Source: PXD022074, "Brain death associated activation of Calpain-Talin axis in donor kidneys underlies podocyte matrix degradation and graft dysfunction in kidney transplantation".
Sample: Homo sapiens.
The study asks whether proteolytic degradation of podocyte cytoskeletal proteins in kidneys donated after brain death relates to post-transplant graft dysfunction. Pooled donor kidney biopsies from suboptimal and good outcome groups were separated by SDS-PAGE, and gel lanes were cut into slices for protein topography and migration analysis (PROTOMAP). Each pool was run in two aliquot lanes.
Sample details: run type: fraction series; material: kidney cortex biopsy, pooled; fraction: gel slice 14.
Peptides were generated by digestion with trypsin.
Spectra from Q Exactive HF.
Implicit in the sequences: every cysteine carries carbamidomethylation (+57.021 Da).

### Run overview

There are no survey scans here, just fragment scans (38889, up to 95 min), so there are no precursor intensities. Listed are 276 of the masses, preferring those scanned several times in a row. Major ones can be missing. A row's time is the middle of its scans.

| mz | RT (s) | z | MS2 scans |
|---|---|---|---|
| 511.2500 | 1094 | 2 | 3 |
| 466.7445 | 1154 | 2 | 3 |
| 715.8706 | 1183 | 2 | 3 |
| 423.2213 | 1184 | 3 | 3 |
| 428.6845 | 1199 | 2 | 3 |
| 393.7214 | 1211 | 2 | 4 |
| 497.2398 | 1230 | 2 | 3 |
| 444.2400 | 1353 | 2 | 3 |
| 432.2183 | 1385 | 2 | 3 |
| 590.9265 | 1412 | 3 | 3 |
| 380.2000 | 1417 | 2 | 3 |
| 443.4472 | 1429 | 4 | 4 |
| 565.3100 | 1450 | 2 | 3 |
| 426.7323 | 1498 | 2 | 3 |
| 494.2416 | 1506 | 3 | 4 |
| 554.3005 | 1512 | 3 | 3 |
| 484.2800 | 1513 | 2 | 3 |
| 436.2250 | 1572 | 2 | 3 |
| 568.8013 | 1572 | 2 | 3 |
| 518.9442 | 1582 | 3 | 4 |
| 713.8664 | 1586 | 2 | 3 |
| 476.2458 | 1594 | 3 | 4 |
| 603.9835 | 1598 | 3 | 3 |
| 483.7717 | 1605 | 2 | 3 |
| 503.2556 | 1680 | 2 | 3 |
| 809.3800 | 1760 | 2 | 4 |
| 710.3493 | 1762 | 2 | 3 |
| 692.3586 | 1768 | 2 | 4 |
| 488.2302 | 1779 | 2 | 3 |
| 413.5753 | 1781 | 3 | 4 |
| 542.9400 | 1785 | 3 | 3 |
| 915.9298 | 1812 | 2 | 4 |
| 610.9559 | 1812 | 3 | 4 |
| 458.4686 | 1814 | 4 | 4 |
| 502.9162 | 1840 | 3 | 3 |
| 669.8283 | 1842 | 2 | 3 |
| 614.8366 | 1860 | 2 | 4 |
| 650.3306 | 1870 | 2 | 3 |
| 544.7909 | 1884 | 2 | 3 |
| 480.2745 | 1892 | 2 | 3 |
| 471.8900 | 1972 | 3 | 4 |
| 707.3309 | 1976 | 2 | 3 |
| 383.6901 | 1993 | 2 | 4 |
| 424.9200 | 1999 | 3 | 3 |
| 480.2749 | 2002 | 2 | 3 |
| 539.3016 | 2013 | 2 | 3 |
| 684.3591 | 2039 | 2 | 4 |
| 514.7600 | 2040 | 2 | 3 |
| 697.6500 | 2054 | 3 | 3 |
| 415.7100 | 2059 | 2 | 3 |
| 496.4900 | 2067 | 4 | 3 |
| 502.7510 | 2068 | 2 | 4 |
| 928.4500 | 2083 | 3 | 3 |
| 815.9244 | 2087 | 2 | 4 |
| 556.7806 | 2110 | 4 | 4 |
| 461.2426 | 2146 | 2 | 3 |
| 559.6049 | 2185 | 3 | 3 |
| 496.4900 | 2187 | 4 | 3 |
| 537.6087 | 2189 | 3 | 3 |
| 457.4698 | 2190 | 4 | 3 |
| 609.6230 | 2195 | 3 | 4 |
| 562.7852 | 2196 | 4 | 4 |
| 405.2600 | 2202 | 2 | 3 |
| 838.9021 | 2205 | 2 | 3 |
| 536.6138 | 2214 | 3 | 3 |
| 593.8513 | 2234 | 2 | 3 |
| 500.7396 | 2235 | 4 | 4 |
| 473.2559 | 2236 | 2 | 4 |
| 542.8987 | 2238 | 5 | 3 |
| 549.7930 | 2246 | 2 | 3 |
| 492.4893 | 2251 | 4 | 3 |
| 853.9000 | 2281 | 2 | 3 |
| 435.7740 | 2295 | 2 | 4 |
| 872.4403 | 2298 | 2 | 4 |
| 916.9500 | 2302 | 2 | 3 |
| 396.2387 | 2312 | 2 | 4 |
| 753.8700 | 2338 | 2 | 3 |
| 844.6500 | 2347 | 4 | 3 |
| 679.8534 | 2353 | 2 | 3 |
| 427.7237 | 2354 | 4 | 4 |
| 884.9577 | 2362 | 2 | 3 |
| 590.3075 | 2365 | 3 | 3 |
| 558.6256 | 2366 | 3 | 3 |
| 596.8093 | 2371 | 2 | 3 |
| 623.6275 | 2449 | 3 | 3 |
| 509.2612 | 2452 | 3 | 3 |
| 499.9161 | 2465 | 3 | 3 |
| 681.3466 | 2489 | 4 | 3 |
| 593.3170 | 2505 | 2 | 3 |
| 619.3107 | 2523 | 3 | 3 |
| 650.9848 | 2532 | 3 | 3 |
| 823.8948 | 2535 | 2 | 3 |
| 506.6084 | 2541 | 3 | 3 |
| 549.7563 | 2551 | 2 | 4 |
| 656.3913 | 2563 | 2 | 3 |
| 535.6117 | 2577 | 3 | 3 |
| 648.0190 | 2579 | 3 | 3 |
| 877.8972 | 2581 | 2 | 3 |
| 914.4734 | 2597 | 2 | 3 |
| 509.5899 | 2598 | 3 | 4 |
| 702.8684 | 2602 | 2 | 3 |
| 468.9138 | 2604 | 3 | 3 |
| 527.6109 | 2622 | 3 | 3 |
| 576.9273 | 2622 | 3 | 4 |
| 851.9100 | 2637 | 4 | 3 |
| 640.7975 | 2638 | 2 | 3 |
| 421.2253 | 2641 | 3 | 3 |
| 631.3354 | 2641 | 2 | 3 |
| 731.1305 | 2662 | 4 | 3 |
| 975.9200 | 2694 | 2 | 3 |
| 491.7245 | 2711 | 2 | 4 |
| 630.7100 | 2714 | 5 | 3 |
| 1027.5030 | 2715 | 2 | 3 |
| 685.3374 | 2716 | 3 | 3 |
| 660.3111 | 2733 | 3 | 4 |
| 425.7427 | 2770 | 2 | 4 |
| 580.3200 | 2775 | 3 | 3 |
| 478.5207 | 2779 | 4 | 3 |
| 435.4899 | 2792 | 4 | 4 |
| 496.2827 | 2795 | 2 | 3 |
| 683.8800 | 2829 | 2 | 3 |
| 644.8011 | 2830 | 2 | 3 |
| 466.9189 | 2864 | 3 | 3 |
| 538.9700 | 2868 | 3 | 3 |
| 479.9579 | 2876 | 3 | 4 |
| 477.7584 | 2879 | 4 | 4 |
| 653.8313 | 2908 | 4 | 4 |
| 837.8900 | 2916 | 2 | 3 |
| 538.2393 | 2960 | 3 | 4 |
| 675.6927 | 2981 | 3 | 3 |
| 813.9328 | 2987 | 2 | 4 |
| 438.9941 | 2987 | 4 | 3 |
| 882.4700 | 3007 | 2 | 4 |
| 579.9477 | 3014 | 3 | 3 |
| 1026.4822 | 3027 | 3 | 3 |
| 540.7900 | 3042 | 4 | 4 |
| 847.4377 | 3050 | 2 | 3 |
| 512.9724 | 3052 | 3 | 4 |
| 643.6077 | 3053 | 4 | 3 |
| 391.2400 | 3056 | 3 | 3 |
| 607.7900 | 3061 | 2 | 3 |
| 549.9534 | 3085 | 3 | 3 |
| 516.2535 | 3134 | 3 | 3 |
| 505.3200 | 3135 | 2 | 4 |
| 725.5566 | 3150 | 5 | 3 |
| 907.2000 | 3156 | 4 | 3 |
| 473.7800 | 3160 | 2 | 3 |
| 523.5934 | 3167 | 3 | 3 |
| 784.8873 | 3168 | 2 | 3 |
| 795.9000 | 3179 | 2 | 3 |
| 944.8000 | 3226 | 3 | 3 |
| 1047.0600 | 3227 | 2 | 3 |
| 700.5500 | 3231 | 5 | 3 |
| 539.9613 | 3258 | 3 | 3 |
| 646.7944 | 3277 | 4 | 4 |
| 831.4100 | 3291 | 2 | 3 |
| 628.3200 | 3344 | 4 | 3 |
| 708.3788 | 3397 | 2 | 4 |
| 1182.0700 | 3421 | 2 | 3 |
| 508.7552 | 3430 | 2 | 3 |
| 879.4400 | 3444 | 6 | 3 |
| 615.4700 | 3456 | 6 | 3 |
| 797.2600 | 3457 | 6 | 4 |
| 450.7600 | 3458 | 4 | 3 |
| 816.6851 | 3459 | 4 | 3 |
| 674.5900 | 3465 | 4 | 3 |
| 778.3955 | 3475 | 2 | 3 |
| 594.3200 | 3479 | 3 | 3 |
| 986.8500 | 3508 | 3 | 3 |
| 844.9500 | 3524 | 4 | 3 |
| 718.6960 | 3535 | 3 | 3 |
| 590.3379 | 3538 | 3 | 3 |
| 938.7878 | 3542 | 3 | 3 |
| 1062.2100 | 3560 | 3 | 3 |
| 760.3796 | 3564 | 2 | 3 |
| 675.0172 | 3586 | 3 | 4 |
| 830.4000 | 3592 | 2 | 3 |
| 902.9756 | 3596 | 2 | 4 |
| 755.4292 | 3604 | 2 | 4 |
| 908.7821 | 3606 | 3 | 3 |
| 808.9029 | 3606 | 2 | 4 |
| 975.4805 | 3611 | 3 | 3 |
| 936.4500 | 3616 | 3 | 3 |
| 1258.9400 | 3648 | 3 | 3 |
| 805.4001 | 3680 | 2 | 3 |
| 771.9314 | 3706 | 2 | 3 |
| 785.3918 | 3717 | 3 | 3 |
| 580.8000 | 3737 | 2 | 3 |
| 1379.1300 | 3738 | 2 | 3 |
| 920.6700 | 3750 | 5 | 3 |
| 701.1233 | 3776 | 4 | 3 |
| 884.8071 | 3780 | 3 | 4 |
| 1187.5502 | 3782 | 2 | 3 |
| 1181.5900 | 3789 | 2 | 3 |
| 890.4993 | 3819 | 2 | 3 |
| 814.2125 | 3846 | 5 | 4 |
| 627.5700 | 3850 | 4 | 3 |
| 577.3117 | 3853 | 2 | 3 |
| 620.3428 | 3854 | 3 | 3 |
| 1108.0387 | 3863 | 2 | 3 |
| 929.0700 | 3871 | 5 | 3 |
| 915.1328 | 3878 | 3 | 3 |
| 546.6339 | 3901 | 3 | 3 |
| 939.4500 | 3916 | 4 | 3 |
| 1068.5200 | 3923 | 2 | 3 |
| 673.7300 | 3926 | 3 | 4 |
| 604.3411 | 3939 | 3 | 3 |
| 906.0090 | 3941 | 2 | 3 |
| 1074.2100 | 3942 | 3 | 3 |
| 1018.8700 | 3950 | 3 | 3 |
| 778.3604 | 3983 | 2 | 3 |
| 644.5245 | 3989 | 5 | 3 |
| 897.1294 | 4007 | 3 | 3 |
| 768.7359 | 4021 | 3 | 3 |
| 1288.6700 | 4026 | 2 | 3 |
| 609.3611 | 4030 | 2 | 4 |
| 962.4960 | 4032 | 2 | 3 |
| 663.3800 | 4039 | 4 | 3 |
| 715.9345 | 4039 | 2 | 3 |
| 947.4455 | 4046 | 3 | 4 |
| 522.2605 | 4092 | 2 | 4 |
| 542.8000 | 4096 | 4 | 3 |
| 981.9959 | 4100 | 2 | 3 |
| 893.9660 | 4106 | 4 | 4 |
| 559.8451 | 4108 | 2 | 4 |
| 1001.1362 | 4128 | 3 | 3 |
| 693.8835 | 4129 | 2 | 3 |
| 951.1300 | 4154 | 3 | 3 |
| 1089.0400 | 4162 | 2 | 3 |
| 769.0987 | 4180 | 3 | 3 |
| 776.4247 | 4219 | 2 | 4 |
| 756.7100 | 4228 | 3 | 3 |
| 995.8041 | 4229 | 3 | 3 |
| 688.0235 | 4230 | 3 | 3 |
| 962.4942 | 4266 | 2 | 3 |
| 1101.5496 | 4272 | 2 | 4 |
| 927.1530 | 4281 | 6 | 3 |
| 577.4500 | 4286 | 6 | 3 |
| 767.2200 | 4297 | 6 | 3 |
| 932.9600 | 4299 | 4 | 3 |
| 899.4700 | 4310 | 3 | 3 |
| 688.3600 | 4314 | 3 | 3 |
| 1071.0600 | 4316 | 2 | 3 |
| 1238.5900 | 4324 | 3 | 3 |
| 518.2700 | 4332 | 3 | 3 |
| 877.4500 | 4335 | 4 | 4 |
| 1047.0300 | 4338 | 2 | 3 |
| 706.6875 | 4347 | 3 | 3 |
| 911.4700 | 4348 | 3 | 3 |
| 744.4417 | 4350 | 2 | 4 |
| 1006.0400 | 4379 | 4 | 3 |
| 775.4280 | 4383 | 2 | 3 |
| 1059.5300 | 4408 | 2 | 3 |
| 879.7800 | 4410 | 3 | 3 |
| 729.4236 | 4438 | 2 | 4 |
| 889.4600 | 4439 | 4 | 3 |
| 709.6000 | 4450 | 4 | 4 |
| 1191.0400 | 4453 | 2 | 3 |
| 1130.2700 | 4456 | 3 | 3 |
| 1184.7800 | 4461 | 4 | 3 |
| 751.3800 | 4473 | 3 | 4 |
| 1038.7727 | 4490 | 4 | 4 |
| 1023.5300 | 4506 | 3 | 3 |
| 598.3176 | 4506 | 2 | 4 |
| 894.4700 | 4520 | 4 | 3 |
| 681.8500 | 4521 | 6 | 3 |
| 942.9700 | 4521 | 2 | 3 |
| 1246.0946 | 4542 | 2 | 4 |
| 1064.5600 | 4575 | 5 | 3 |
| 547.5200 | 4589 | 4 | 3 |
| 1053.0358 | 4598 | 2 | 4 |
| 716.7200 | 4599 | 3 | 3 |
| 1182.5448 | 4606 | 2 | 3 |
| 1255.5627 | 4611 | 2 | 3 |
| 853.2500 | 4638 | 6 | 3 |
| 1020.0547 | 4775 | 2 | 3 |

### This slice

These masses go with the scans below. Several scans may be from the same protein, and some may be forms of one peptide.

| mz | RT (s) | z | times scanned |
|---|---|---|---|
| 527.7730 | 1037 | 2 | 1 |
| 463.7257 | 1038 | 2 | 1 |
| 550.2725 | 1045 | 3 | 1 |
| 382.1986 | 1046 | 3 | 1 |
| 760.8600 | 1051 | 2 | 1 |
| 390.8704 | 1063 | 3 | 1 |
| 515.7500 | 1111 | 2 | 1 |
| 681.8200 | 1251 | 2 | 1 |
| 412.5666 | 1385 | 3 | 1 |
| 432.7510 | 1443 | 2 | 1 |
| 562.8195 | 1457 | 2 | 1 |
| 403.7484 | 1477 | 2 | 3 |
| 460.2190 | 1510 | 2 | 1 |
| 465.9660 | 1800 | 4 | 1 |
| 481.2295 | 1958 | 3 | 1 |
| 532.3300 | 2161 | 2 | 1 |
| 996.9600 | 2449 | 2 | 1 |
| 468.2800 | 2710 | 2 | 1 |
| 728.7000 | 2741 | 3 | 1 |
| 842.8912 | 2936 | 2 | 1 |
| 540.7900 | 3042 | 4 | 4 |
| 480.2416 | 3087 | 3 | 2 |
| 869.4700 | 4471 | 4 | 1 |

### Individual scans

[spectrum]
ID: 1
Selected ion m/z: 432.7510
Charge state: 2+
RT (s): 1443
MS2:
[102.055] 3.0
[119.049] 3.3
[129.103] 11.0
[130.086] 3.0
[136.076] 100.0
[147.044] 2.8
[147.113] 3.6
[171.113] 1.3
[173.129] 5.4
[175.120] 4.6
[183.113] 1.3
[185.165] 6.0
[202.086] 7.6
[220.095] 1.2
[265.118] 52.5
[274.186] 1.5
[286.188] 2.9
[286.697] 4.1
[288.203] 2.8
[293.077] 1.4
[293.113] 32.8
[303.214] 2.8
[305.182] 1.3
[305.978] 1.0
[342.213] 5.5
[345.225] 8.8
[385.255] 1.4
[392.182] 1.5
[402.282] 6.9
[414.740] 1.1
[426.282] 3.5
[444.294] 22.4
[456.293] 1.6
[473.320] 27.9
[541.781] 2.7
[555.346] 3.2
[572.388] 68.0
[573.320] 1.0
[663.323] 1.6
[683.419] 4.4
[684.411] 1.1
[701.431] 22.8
Matched peaks: y1 +K = 147.113; y2 +R = 303.214; y3 +V = 402.282; y4 +A = 473.320; y5 +V = 572.388; y5++ = 286.697; y6 +E = 701.431; b2 +YE = 293.113; b3 +V = 392.182; y1-H2O = 129.103; y1-NH3 = 130.086; y2-NH3 = 286.188; y3-NH3 = 385.255; y4-NH3 = 456.293; y6-H2O = 683.419; y6-NH3 = 684.411; y6-H2O++ = 342.213; a2 = 265.118; internal-VA = 171.113; internal-VAVR = 426.282; imm. E = 102.055; imm. Y = 136.076
Rank 1: YEVAVRK (secure, 99%)

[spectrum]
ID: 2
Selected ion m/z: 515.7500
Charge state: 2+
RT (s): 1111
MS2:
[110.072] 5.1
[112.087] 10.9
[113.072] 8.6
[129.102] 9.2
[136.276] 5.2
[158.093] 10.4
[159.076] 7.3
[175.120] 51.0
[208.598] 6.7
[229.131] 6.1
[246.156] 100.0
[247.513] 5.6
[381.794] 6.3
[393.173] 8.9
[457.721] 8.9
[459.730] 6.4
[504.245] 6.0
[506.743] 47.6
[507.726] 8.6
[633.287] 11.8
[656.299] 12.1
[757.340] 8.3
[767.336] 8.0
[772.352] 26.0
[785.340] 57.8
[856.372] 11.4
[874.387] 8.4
Matched peaks: y1 +R = 175.120; y2 +A = 246.156; y4 +EE = 504.245; y5 +E = 633.287; b5 = 656.299; b6 +E = 785.340; b6++ = 393.173; b7 +A = 856.372; y1-NH3 = 158.093; y2-NH3 = 229.131; y6-NH3 = 772.352; b6-H2O = 767.336; precursor-H2O++ = 506.743; imm. R-NH3 = 112.087
Rank 1: (+42.01)-AQREEEAR (probable, 85%)

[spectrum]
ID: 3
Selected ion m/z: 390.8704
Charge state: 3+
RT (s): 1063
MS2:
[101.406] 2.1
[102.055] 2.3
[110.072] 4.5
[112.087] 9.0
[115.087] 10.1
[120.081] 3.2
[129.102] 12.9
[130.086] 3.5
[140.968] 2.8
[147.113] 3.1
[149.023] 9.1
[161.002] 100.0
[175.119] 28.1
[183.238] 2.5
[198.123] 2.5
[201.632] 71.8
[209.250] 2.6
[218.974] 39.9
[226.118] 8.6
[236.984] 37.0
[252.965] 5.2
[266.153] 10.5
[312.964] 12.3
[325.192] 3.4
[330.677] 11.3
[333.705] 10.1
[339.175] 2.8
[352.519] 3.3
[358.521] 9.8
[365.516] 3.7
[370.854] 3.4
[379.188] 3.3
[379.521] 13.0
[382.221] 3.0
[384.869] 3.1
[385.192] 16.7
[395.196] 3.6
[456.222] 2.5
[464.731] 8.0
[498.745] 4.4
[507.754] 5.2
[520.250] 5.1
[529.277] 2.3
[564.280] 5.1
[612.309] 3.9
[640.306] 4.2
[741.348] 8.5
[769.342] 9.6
Matched peaks: y1 +R = 175.119; y3++ +AR = 201.632; y4++ +E = 266.153; y5++ +E = 330.677; y6++ +E = 395.196; y8+++ +QR = 358.521; b2 +(+26.02)-AQ = 226.118; b3 +R = 382.221; b5 +EE = 640.306; b6 +E = 769.342; b8++ +AR = 498.745; y7-NH3++ = 464.731; a2 = 198.123; a5 = 612.309; precursor-H2O+++ = 384.869; precursor-NH3+++ = 385.192; imm. E = 102.055; imm. R-NH3 = 112.087
Rank 1: (+26.02)-AQREEEARR (favoured, 80%)

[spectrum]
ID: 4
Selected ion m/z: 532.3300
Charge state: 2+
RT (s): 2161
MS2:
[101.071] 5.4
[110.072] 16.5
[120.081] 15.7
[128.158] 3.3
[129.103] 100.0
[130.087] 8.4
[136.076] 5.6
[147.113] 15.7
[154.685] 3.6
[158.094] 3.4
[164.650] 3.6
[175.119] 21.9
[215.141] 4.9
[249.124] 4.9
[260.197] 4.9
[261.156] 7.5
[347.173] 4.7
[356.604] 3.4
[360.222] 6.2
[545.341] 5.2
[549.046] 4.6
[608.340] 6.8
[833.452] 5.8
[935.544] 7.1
Matched peaks: y1 +K = 147.113; y2 +N = 261.156; y3 +V = 360.222; y5 +TF = 608.340; y8 +TLI = 935.544; y1-H2O = 129.103; y1-NH3 = 130.087; imm. F = 120.081
Rank 1: KTLITFVNK (secure, 99%)

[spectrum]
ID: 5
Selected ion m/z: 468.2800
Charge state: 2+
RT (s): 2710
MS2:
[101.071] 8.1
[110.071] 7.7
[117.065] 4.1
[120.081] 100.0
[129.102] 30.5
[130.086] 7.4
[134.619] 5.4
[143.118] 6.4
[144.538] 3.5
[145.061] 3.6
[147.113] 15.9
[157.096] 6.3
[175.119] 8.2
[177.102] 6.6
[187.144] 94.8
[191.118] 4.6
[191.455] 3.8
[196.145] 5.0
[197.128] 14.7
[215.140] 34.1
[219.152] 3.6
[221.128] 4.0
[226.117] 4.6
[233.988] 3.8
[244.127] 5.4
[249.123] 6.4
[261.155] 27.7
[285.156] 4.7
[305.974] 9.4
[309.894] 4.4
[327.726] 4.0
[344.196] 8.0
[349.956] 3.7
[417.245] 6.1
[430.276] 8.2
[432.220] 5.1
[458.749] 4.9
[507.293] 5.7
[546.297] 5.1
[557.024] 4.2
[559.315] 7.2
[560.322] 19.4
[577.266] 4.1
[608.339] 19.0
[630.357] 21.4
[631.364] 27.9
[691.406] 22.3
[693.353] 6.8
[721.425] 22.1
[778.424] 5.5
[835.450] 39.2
Compared with scan 4, the neutral mass is about 128.10 Da lighter. The peaks in common include scan 4's y1, y2 and y5.
Matched peaks: y1 +K = 147.113; y2 +N = 261.155; y4 +FV = 507.293; y5 +T = 608.339; y6 +I = 721.425; b2 +TL = 215.140; y1-H2O = 129.102; y1-NH3 = 130.086; y2-NH3 = 244.127; b2-H2O = 197.128; a2 = 187.144; internal-TF-CO = 221.128; internal-TF = 249.123; imm. F = 120.081
Rank 1: TLITFVNK (secure, 99%)

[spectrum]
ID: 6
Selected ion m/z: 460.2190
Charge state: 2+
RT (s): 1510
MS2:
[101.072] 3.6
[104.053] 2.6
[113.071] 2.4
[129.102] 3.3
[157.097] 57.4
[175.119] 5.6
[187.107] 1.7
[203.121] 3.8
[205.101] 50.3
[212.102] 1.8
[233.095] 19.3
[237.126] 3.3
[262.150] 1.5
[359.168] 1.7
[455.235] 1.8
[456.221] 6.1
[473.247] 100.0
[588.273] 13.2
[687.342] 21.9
Matched peaks: y1 +R = 175.119; y2 +S = 262.150; y4 +PN = 473.247; y4++ = 237.126; y5 +D = 588.273; y6 +V = 687.342; b2 +TM = 233.095; y3-NH3 = 359.168; y4-H2O = 455.235; y4-NH3 = 456.221; a2 = 205.101; internal-PN = 212.102; imm. M = 104.053
Rank 1: TMVDPNSR (secure, 99%)

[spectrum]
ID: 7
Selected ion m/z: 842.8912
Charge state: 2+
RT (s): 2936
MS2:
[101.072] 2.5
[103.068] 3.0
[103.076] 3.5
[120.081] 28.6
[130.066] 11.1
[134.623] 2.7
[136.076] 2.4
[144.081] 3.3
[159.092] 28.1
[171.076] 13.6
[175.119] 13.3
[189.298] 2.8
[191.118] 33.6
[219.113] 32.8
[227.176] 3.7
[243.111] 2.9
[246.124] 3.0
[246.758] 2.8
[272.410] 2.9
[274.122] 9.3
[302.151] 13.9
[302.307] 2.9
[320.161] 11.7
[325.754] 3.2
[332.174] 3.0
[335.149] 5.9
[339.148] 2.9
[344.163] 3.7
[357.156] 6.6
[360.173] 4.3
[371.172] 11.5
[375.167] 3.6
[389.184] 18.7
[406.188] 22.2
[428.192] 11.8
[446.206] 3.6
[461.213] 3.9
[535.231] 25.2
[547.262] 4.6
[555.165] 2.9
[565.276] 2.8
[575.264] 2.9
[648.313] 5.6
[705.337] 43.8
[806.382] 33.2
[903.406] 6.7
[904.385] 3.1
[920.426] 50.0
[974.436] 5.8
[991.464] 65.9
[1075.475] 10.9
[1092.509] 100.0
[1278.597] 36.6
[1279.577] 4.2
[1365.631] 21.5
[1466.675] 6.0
Matched peaks: y1 +R = 175.119; y2 +C = 335.149; y3 +A = 406.188; y4 +E = 535.231; y5 +I = 648.313; y6 +G = 705.337; y7 +T = 806.382; y8 +N = 920.426; y9 +A = 991.464; y10 +T = 1092.509; y11 +W = 1278.597; y12 +S = 1365.631; y13 +T = 1466.675; b2 +AF = 219.113; b3 +T = 320.161; y8-NH3 = 903.406; y9-NH3 = 974.436; y10-NH3 = 1075.475; b3-H2O = 302.151; b4-H2O = 389.184; b5-H2O = 575.264; a2 = 191.118; internal-TSW-H2O = 357.156; internal-TSW = 375.167; internal-SWTA = 446.206; imm. F = 120.081; imm. W = 159.092
Rank 1: AFTSWTANTGIEACR (secure, 99%)

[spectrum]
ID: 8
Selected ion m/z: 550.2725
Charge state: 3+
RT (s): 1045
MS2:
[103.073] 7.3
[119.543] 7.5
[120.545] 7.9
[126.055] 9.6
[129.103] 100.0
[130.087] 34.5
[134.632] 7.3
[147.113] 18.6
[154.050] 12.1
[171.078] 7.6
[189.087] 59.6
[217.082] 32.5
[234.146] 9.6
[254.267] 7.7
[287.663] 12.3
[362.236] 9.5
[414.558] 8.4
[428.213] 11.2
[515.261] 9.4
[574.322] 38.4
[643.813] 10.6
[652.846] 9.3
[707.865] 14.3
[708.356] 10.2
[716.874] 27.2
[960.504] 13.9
Matched peaks: y1 +K = 147.113; y3 +SK = 362.236; y5 +PD = 574.322; y5++ = 287.663; y8 +EEK = 960.504; y12++ = 716.874; b2 +SE = 217.082; y1-H2O = 129.103; y1-NH3 = 130.087; y12-H2O++ = 707.865; y12-NH3++ = 708.356; a2 = 189.087; internal-KPDS = 428.213
Rank 1: SEENTKEEKPDSKK (probable, 90%)

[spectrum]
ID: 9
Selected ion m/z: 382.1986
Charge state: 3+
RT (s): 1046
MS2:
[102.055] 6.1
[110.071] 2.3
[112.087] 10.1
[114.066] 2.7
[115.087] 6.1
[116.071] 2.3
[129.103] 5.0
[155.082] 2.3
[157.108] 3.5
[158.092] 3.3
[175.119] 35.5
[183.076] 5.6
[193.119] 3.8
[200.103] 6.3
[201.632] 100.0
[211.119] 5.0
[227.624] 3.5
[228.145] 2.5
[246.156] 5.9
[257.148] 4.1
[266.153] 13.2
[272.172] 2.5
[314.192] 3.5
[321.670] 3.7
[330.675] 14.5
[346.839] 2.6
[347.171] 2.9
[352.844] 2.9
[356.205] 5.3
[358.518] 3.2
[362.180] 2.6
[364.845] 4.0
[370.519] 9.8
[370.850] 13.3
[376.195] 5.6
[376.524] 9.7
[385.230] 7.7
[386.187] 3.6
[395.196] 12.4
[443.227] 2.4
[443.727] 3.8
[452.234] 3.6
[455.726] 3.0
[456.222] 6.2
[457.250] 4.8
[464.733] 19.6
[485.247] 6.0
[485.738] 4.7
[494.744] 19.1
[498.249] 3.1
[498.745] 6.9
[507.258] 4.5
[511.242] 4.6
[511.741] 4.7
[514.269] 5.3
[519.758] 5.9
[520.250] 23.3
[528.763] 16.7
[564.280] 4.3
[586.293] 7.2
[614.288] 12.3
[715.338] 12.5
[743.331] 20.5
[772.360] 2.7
Matched peaks: y1 +R = 175.119; y3++ +AR = 201.632; y4++ +E = 266.153; y5++ +E = 330.675; y6++ +E = 395.196; y8+++ +QR = 358.518; b2 +AQ = 200.103; b3 +R = 356.205; b4 +E = 485.247; b5 +E = 614.288; b6 +E = 743.331; b8++ +AR = 485.738; y1-H2O = 157.108; y1-NH3 = 158.092; y2-NH3 = 314.192; y3-NH3 = 385.230; y3-NH3++ = 193.119; y4-NH3 = 514.269; y4-H2O++ = 257.148; y5-H2O++ = 321.670; y6-NH3 = 772.360; y6-H2O++ = 386.187; y7-NH3++ = 464.733; y8-NH3++ = 528.763; b2-NH3 = 183.076; a4 = 457.250; a5 = 586.293; a6 = 715.338; precursor-H2O+++ = 376.195; precursor-NH3+++ = 376.524; internal-AR = 228.145; imm. E = 102.055; imm. R-NH3 = 112.087
Rank 1: AQREEEARR (secure, 99%)

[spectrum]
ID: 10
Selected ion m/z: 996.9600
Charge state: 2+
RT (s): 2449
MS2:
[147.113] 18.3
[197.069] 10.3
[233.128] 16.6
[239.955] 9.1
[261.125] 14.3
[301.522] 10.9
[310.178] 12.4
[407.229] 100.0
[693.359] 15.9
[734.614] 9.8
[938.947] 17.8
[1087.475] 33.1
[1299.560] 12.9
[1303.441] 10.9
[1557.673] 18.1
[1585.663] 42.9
Matched peaks: y1 +K = 147.113; y2 +Y = 310.178; y3 +P = 407.229; y6 +SAQ = 693.359; y16++ = 938.947; b9 = 1087.475; b11 +PD = 1299.560; b14 +SAQ = 1585.663; internal-PY-CO = 233.128; internal-PY = 261.125
Rank 1: DCDRAIEINPDSAQPYK picked at isotope +1 (probable, 90%)

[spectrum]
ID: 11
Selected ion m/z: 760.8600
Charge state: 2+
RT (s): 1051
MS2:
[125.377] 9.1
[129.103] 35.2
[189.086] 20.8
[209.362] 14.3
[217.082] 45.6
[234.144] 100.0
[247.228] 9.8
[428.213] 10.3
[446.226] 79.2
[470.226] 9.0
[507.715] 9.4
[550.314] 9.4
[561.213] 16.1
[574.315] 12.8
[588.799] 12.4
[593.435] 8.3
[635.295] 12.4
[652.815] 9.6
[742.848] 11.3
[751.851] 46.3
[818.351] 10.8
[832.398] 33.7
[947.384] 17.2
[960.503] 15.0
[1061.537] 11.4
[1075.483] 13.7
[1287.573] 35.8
Against scan 8, this peptide measures about 128.09 Da lighter. Recurring here: that scan's b2. Moved by the same mass, divided by the ion's charge: that scan's y3 to 234.144 (y2 here), y5 to 446.226 (y4 here), y8 to 832.398 (y7 here), y12++ to 652.815 (y11++ here).
Matched peaks: y2 +SK = 234.144; y4 +PD = 446.226; y5 +K = 574.315; y7 +EE = 832.398; y8 +K = 960.503; y9 +T = 1061.537; y11++ +EN = 652.815; b2 +SE = 217.082; b5 +ENT = 561.213; b7 +KE = 818.351; b8 +E = 947.384; b9 +K = 1075.483; b11 +PD = 1287.573; y1-H2O = 129.103; y4-H2O = 428.213; b11-H2O++ = 635.295; a2 = 189.086; precursor-H2O++ = 751.851; internal-EKPD = 470.226
Rank 1: SEENTKEEKPDSK (secure, 99%)

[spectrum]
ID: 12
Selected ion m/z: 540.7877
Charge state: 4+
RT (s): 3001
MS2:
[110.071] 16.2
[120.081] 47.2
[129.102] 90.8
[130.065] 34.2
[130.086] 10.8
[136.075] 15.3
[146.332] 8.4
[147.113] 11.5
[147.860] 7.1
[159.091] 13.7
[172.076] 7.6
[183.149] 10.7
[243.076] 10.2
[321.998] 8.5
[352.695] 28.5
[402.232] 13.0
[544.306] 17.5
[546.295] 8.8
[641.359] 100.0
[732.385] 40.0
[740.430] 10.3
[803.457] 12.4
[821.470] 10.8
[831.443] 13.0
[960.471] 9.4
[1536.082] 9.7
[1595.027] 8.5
Matched peaks: y1 +K = 147.113; y5 = 544.306; y6 +P = 641.359; y7 +V = 740.430; b4 = 546.295; b5 +W = 732.385; b6 +V = 831.443; y1-H2O = 129.102; y1-NH3 = 130.086; a6 = 803.457; imm. F = 120.081; imm. W = 159.091
Rank 1: FLREWVESMGGKVPPATQK (probable, 90%)

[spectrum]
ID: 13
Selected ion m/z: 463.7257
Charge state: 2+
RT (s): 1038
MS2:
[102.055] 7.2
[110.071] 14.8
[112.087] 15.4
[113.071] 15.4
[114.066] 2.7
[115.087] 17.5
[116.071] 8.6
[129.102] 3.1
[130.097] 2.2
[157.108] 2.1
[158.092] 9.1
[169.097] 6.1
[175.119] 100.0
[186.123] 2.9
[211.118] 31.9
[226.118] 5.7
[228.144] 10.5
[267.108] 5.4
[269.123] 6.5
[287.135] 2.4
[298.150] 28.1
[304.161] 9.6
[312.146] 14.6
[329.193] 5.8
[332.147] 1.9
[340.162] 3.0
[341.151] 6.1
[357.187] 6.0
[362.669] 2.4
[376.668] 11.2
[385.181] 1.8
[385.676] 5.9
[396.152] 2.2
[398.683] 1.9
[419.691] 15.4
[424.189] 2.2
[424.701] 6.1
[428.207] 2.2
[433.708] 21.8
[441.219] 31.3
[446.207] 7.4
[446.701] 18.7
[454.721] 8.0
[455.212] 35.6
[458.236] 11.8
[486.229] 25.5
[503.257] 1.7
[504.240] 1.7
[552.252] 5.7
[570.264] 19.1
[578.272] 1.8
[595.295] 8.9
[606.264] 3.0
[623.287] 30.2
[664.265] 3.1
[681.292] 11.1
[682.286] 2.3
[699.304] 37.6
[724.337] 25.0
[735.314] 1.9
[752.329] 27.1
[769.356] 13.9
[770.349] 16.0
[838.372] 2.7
Matched peaks: y1 +R = 175.119; y2 +E = 304.161; y3 +H = 441.219; y4 +E = 570.264; y5 +E = 699.304; y6++ +R = 428.207; b2 +AR = 228.144; b3 +E = 357.187; b4 +E = 486.229; b5 +H = 623.287; b5++ = 312.146; b6 +E = 752.329; b6++ = 376.668; y1-H2O = 157.108; y1-NH3 = 158.092; y2-NH3 = 287.135; y3-NH3 = 424.189; y4-H2O = 552.252; y5-H2O = 681.292; y5-H2O++ = 341.151; y6-NH3 = 838.372; y6-NH3++ = 419.691; b2-NH3 = 211.118; b3-NH3 = 340.162; b5-NH3 = 606.264; a3 = 329.193; a4 = 458.236; a5 = 595.295; a6 = 724.337; precursor-H2O++ = 454.721; precursor-NH3++ = 455.212; internal-EH = 267.108; internal-EEH = 396.152; imm. E = 102.055; imm. H = 110.071; imm. R-NH3 = 112.087
Rank 1: AREEHER (secure, 99%)

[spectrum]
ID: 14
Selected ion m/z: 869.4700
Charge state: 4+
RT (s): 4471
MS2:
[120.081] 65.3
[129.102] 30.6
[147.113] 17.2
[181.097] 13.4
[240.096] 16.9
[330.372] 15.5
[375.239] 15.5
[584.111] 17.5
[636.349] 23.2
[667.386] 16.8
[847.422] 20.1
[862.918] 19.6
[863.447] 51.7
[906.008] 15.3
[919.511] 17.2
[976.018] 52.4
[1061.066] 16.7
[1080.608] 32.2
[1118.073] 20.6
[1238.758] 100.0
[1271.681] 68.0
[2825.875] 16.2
Matched peaks: y1 +K = 147.113; y8 = 847.422; y12 = 1271.681; y12++ = 636.349; b9 = 1080.608; b12++ +PVG = 667.386; b16++ = 906.008; y1-H2O = 129.102; imm. F = 120.081
Rank 1: KLHLVNFVEPVGLNYSMFIPTLLNQGTTAQK picked at isotope +2 (uncertain, 45%) or KLHLVNFVEPVGLN(+0.98)YSMFIPTLLNQGTTAQK picked at isotope +1 (outside chance, 15%)
The 1 Da shift has two readings: isotope or deamidation.

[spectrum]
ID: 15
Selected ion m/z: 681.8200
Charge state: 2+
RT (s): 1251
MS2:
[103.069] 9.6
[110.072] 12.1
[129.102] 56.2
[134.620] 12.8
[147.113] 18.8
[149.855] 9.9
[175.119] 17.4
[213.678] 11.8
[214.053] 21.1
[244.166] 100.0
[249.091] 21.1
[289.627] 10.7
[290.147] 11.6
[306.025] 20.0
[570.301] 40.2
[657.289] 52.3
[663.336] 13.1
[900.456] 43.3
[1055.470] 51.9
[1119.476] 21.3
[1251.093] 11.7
Matched peaks: y1 +K = 147.113; y2 +P = 244.166; y8 = 900.456; b2 +TM(+15.99) = 249.091; b10 = 1119.476; y1-H2O = 129.102
Rank 1: TM(+15.99)VDPNSRSDPK (probable, 90%)

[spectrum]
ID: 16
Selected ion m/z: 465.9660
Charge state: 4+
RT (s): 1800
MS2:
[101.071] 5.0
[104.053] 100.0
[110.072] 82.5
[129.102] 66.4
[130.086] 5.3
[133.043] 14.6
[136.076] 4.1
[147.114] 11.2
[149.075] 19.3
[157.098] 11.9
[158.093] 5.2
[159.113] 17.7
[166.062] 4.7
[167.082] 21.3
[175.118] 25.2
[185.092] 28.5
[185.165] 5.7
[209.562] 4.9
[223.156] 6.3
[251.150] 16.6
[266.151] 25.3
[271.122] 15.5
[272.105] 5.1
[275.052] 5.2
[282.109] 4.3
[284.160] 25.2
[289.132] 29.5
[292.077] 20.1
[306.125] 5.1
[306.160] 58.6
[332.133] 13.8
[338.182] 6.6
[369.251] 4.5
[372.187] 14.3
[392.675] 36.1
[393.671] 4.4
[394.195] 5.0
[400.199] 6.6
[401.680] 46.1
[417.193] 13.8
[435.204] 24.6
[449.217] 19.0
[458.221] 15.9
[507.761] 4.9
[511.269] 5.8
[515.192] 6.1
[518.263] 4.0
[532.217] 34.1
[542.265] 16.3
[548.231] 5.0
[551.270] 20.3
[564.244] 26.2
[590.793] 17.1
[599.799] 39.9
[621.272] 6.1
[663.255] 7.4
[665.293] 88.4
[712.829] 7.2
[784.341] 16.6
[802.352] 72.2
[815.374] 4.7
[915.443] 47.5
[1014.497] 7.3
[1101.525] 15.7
Matched peaks: y1 +R = 175.118; y2 +M = 306.160; y3 +E = 435.204; y4 +E = 564.244; y5 +T = 665.293; y6 +H = 802.352; y6++ = 401.680; y7 +L = 915.443; y7++ = 458.221; y8 +V = 1014.497; y8++ = 507.761; y9 +S = 1101.525; y9++ = 551.270; y10++ +P = 599.799; y10+++ = 400.199; b2 +MC = 292.077; b4 +KQ = 548.231; b5 +D = 663.255; b5++ = 332.133; y1-NH3 = 158.093; y2-NH3 = 289.132; y3-H2O = 417.193; y6-H2O = 784.341; y6-H2O++ = 392.675; y7-H2O++ = 449.217; y9-H2O++ = 542.265; y10-H2O++ = 590.793; y12-NH3++ = 712.829; internal-PS-CO = 157.098; internal-PS-H2O = 167.082; internal-PS = 185.092; internal-LH-CO = 223.156; internal-LH = 251.150; internal-PSV-H2O = 266.151; internal-PSV = 284.160; internal-KQD = 372.187; internal-CKQD = 532.217; imm. Q = 101.071; imm. M = 104.053; imm. H = 110.072; imm. C(cam) = 133.043
Rank 1: MCKQDPSVLHTEEMR (secure, 99%)

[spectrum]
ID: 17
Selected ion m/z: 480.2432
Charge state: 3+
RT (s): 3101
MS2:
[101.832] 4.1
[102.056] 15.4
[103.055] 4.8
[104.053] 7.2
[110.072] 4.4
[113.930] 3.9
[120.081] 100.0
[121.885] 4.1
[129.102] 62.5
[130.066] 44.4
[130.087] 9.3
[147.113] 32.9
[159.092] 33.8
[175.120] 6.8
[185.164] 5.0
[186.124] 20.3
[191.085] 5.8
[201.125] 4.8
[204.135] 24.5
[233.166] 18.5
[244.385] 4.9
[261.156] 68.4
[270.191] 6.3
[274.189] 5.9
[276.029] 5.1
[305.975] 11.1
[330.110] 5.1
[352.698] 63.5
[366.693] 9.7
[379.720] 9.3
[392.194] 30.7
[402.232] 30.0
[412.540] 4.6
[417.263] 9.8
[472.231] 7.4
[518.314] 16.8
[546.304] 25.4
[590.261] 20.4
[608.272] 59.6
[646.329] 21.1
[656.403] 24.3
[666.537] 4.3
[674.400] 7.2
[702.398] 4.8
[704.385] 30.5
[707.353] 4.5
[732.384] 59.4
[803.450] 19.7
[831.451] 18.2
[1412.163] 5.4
Against scan 12, the neutral mass is about 721.41 Da lighter. The peaks in common include that scan's b4, b5, b6 and y1.
Matched peaks: y1 +K = 147.113; y2 +G = 204.135; y4 +MG = 392.194; y6 +ES = 608.272; y11++ = 646.329; b2 +FL = 261.156; b3 +R = 417.263; b4 +E = 546.304; b5 +W = 732.384; b5++ = 366.693; b6 +V = 831.451; y1-H2O = 129.102; y1-NH3 = 130.087; y2-H2O = 186.124; y6-H2O = 590.261; a2 = 233.166; a5 = 704.385; internal-LR = 270.191; internal-REW = 472.231; imm. E = 102.056; imm. M = 104.053; imm. F = 120.081; imm. W = 159.092
Rank 1: FLREWVESMGGK (secure, 99%)

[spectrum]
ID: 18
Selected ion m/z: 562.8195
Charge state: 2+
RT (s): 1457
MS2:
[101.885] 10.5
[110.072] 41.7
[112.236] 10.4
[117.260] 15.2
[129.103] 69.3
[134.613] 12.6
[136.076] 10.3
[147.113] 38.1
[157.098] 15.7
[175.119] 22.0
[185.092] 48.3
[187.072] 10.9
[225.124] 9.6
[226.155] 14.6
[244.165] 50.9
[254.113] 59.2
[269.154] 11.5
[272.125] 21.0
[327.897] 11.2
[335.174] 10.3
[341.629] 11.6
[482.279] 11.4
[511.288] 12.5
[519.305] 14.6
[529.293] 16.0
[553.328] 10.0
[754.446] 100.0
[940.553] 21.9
Matched peaks: y1 +K = 147.113; y2 +P = 244.165; y5 +SPT = 529.293; y7 +PK = 754.446; y9 +SV = 940.553; y10++ +P = 519.305; b2 +SP = 185.092; b3 +S = 272.125; y1-H2O = 129.103; y2-H2O = 226.155; y5-H2O = 511.288; b3-H2O = 254.113; a2 = 157.098
Rank 1: SPSVPKSPTPK (secure, 99%)

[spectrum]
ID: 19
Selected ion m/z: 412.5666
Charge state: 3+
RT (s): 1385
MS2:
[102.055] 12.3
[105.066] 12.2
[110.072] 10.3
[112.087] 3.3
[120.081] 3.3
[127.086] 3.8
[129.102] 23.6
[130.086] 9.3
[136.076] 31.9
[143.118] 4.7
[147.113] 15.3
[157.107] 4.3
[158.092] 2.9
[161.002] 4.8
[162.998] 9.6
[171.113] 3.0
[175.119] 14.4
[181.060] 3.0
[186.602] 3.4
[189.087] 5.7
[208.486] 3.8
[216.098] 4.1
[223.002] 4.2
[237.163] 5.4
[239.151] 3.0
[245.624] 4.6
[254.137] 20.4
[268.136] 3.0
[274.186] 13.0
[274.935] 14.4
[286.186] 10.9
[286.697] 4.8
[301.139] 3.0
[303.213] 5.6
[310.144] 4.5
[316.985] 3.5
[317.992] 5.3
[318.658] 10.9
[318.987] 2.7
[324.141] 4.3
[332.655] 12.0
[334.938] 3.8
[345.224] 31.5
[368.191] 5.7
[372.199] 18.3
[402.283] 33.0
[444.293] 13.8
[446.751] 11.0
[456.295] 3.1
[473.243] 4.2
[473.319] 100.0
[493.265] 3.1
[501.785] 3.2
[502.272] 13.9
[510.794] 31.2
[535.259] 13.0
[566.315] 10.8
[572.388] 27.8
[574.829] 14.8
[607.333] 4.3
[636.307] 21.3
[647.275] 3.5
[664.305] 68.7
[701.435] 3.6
Relative to scan 1, this peptide measures about 371.19 Da heavier. Shared peaks include that scan's y1, y2, y3, y4, y5, y5++ and y6. Moved by the same mass: that scan's b2 to 664.305 (b5 here).
Matched peaks: y1 +K = 147.113; y2 +R = 303.213; y3 +V = 402.283; y4 +A = 473.319; y4++ = 237.163; y5 +V = 572.388; y5++ = 286.697; y6 +E = 701.435; y8++ +RY = 510.794; y9++ +Q = 574.829; b2 +SQ = 216.098; b3 +R = 372.199; b3++ = 186.602; b4 +Y = 535.259; b4++ = 268.136; b5 +E = 664.305; b5++ = 332.655; y1-H2O = 129.102; y1-NH3 = 130.086; y2-NH3 = 286.186; y4-NH3 = 456.295; y9-NH3++ = 566.315; b5-NH3 = 647.275; b5-NH3++ = 324.141; a5 = 636.307; internal-VA-CO = 143.118; internal-VA = 171.113; imm. E = 102.055; imm. R-NH3 = 112.087; imm. Y = 136.076
Rank 1: SQRYEVAVRK (secure, 99%)

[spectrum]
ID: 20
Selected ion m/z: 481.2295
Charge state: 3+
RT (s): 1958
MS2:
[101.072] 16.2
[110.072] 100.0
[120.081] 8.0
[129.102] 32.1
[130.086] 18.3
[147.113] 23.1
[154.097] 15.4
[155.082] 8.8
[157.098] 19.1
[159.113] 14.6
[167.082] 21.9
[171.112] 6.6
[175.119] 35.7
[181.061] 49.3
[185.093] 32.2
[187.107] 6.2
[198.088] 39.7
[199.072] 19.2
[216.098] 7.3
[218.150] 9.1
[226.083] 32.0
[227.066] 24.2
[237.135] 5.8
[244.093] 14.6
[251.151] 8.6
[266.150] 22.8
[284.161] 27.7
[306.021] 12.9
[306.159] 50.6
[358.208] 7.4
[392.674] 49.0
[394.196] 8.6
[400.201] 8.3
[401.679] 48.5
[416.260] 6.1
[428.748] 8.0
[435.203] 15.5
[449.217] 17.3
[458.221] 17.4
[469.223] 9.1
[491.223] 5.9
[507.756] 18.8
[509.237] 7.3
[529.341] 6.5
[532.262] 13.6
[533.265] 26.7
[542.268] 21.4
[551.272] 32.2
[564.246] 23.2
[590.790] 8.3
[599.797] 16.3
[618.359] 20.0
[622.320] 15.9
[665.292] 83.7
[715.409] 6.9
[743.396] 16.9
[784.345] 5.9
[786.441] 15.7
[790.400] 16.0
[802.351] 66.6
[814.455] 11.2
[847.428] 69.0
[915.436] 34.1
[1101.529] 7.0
Relative to scan 16, the neutral mass is about 419.17 Da lighter. The peaks in common include scan 16's y6++, y7, y7++, y8++, y9, y9++, y10++ and y10+++. Moved by the same mass: scan 16's b5 to 244.093 (b2 here).
Matched peaks: y1 +R = 175.119; y2 +M = 306.159; y3 +E = 435.203; y4 +E = 564.246; y5 +T = 665.292; y6 +H = 802.351; y6++ = 401.679; y7 +L = 915.436; y7++ = 458.221; y8++ +V = 507.756; y9 +S = 1101.529; y9++ = 551.272; y10++ +P = 599.797; y10+++ = 400.201; b2 +QD = 244.093; y6-H2O = 784.345; y6-H2O++ = 392.674; y7-H2O++ = 449.217; y9-H2O++ = 542.268; y10-H2O++ = 590.790; b2-H2O = 226.083; b2-NH3 = 227.066; b5-H2O = 509.237; b6-H2O = 622.320; a1 = 101.072; a2 = 216.098; internal-PS-CO = 157.098; internal-SV-CO = 159.113; internal-PS-H2O = 167.082; internal-PS = 185.093; internal-SV = 187.107; internal-LH = 251.151; internal-PSV-H2O = 266.150; internal-PSV = 284.161; imm. H = 110.072
Rank 1: QDPSVLHTEEMR (secure, 99%)

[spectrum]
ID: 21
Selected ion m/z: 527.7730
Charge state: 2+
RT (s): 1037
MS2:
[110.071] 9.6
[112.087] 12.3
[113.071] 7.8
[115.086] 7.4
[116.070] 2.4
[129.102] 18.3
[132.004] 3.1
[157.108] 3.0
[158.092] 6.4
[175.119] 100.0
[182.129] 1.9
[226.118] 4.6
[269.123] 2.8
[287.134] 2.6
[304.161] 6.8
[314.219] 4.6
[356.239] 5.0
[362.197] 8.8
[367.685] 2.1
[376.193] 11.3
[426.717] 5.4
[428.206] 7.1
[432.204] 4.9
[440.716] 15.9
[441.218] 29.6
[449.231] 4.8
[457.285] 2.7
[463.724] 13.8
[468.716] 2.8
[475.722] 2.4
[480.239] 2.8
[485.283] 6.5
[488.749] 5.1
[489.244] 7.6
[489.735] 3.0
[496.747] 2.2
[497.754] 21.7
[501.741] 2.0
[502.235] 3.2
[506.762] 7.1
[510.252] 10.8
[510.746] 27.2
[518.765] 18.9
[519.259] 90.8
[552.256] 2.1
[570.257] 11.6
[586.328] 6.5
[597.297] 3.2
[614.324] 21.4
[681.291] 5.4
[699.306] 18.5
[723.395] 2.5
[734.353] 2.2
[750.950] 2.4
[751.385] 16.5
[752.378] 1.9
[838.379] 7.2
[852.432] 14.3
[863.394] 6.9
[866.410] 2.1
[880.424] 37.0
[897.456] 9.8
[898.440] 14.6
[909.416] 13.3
Against scan 13, the neutral mass is about 128.09 Da heavier. The peaks in common include that scan's y1, y2, y3, y4, y5 and y6++. Shifted by that mass, divided by the ion's charge: scan 13's b2 to 356.239 (b3 here), b3 to 485.283 (b4 here), b4 to 614.324 (b5 here), b5 to 751.385 (b6 here), b5++ to 376.193 (b6++ here).
Matched peaks: y1 +R = 175.119; y2 +E = 304.161; y3 +H = 441.218; y4 +E = 570.257; y5 +E = 699.306; y6++ +R = 428.206; y7++ +A = 463.724; b3 +KAR = 356.239; b4 +E = 485.283; b5 +E = 614.324; b6 +H = 751.385; b6++ = 376.193; b7 +E = 880.424; b7++ = 440.716; y1-H2O = 157.108; y1-NH3 = 158.092; y2-NH3 = 287.134; y4-H2O = 552.256; y5-H2O = 681.291; y6-NH3 = 838.379; y7-NH3 = 909.416; b2-H2O = 182.129; b5-NH3 = 597.297; b6-NH3 = 734.353; b6-NH3++ = 367.685; b7-NH3 = 863.394; b7-NH3++ = 432.204; a4 = 457.285; a5 = 586.328; a7 = 852.432; precursor-H2O++ = 518.765; precursor-NH3++ = 519.259; imm. H = 110.071; imm. R-NH3 = 112.087
Rank 1: KAREEHER (secure, 99%)

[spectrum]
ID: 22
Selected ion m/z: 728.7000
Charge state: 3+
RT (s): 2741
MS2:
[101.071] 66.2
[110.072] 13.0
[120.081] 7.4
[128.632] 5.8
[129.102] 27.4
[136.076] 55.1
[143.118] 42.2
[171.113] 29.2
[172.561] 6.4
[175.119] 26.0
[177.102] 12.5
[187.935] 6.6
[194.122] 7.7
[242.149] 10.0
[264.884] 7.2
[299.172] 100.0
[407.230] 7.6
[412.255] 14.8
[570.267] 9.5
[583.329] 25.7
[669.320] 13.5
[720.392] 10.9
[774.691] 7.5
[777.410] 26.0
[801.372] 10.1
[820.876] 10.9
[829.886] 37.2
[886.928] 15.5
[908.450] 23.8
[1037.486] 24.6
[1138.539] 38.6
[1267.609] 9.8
Matched peaks: y1 +R = 175.119; y5 = 583.329; y6 +H = 720.392; y7 +G = 777.410; y8 +M = 908.450; y9 +E = 1037.486; y10 +T = 1138.539; y12++ +AQ = 669.320; y14++ +TY = 801.372; y15++ +G = 829.886; b2 +GL = 171.113; b3 +Q = 299.172; b4 +I = 412.255; a2 = 143.118; internal-LQ = 242.149; imm. Q = 101.071; imm. H = 110.072; imm. Y = 136.076
Rank 1: GLQIIGTYAQTEMGHGTHLR picked at isotope +1 (favoured, 65%)

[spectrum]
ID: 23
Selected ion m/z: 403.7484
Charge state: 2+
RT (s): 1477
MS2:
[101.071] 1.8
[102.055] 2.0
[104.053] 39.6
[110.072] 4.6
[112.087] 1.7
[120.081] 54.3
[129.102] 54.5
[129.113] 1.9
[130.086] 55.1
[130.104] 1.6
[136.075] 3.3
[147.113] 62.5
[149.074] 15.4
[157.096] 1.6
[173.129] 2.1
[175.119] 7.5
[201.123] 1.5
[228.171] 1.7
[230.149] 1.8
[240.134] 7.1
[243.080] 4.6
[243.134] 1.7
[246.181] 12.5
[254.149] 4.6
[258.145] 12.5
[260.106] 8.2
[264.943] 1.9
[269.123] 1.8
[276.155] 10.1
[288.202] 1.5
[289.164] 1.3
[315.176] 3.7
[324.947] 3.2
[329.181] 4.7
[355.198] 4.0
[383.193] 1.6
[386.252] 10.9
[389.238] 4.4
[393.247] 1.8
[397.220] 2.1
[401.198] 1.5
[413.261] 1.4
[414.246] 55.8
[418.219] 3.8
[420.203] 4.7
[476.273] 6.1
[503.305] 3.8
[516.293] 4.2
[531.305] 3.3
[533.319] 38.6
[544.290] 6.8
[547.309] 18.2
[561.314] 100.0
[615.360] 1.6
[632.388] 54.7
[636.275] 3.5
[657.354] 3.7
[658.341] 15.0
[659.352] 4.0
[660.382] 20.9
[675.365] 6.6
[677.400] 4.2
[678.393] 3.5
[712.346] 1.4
Matched peaks: y1 +K = 147.113; y2 +V = 246.181; y3 +F = 393.247; b3 +RAS = 315.176; b4 +V = 414.246; b5 +F = 561.314; b6 +V = 660.382; y1-H2O = 129.102; y1-NH3 = 130.086; y2-H2O = 228.171; b4-NH3 = 397.220; b5-NH3 = 544.290; a1 = 129.113; a4 = 386.252; a5 = 533.319; a6 = 632.388; internal-ASV-H2O = 240.134; internal-ASV = 258.145; imm. R-NH3 = 112.087; imm. F = 120.081; y1-H2O isotope = 130.104
Rank 1: RASVFVK (probable, 95%)

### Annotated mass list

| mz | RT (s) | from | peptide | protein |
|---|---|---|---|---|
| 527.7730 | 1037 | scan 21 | KAREEHER | ST13 |
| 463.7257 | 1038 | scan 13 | AREEHER | ST13 |
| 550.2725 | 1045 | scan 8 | SEENTKEEKPDSKK | ST13 (or a close relative) |
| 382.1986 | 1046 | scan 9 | AQREEEARR | ST13 (or a close relative) |
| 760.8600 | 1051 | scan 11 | SEENTKEEKPDSK | ST13 (or a close relative) |
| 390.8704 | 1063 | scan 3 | (+26.02)-AQREEEARR (uncertain) | ST13 (or a close relative), if the peptide is right |
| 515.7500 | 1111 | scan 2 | (+42.01)-AQREEEAR | ST13 (or a close relative) |
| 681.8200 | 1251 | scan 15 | TM(+15.99)VDPNSRSDPK | PARVA |
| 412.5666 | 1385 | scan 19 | SQRYEVAVRK | ACOX1 |
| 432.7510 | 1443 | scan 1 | YEVAVRK | ACOX1 |
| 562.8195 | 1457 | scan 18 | SPSVPKSPTPK | PARVA |
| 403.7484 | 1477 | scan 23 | RASVFVK | ST13 (or a close relative) |
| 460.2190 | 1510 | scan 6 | TMVDPNSR | PARVA |
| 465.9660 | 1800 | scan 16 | MCKQDPSVLHTEEMR | ST13 (or a close relative) |
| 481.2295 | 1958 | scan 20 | QDPSVLHTEEMR | ST13 (or a close relative) |
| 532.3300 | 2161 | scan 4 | KTLITFVNK | PARVA |
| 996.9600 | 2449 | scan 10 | DCDRAIEINPDSAQPYK picked at isotope +1 | ST13 (or a close relative) |
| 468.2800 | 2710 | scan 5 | TLITFVNK | PARVA |
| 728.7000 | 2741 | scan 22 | GLQIIGTYAQTEMGHGTHLR picked at isotope +1 (uncertain) | ACOX1, if the peptide is right |
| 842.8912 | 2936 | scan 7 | AFTSWTANTGIEACR | ACOX1 |
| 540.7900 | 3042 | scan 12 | FLREWVESMGGKVPPATQK | ST13 (or a close relative) |
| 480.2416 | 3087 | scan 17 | FLREWVESMGGK | ST13 (or a close relative) |
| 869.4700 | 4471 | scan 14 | KLHLVNFVEPVGLNYSMFIPTLLNQGTTAQK picked at isotope +2 (only a guess) | ACOX1, if the peptide is right |

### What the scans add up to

- Scans 1, 7 and 19: 3 peptides of Peroxisomal acyl-coenzyme A oxidase 1 (ACOX1, Q15067). These scans cover residues 57-66 and 379-393 of its 660 residues. Scans 14 and 22 may belong here too.
- Scans 2, 8, 9, 10, 11, 12, 13, 16, 17, 20, 21 and 23: 12 peptides of Hsc70-interacting protein (ST13, P50502). These scans cover residues 15-48, 51-64, 154-160, 170-186 and 256-272 of its 369 residues. 10 of the peptides could also come from a close relative. Scan 3 may belong here too.
- Scans 4, 5, 6, 15 and 18: 5 peptides of Alpha-parvin (PARVA, Q9NVD7). These scans cover residues 8-18, 82-93 and 266-274 of its 372 residues.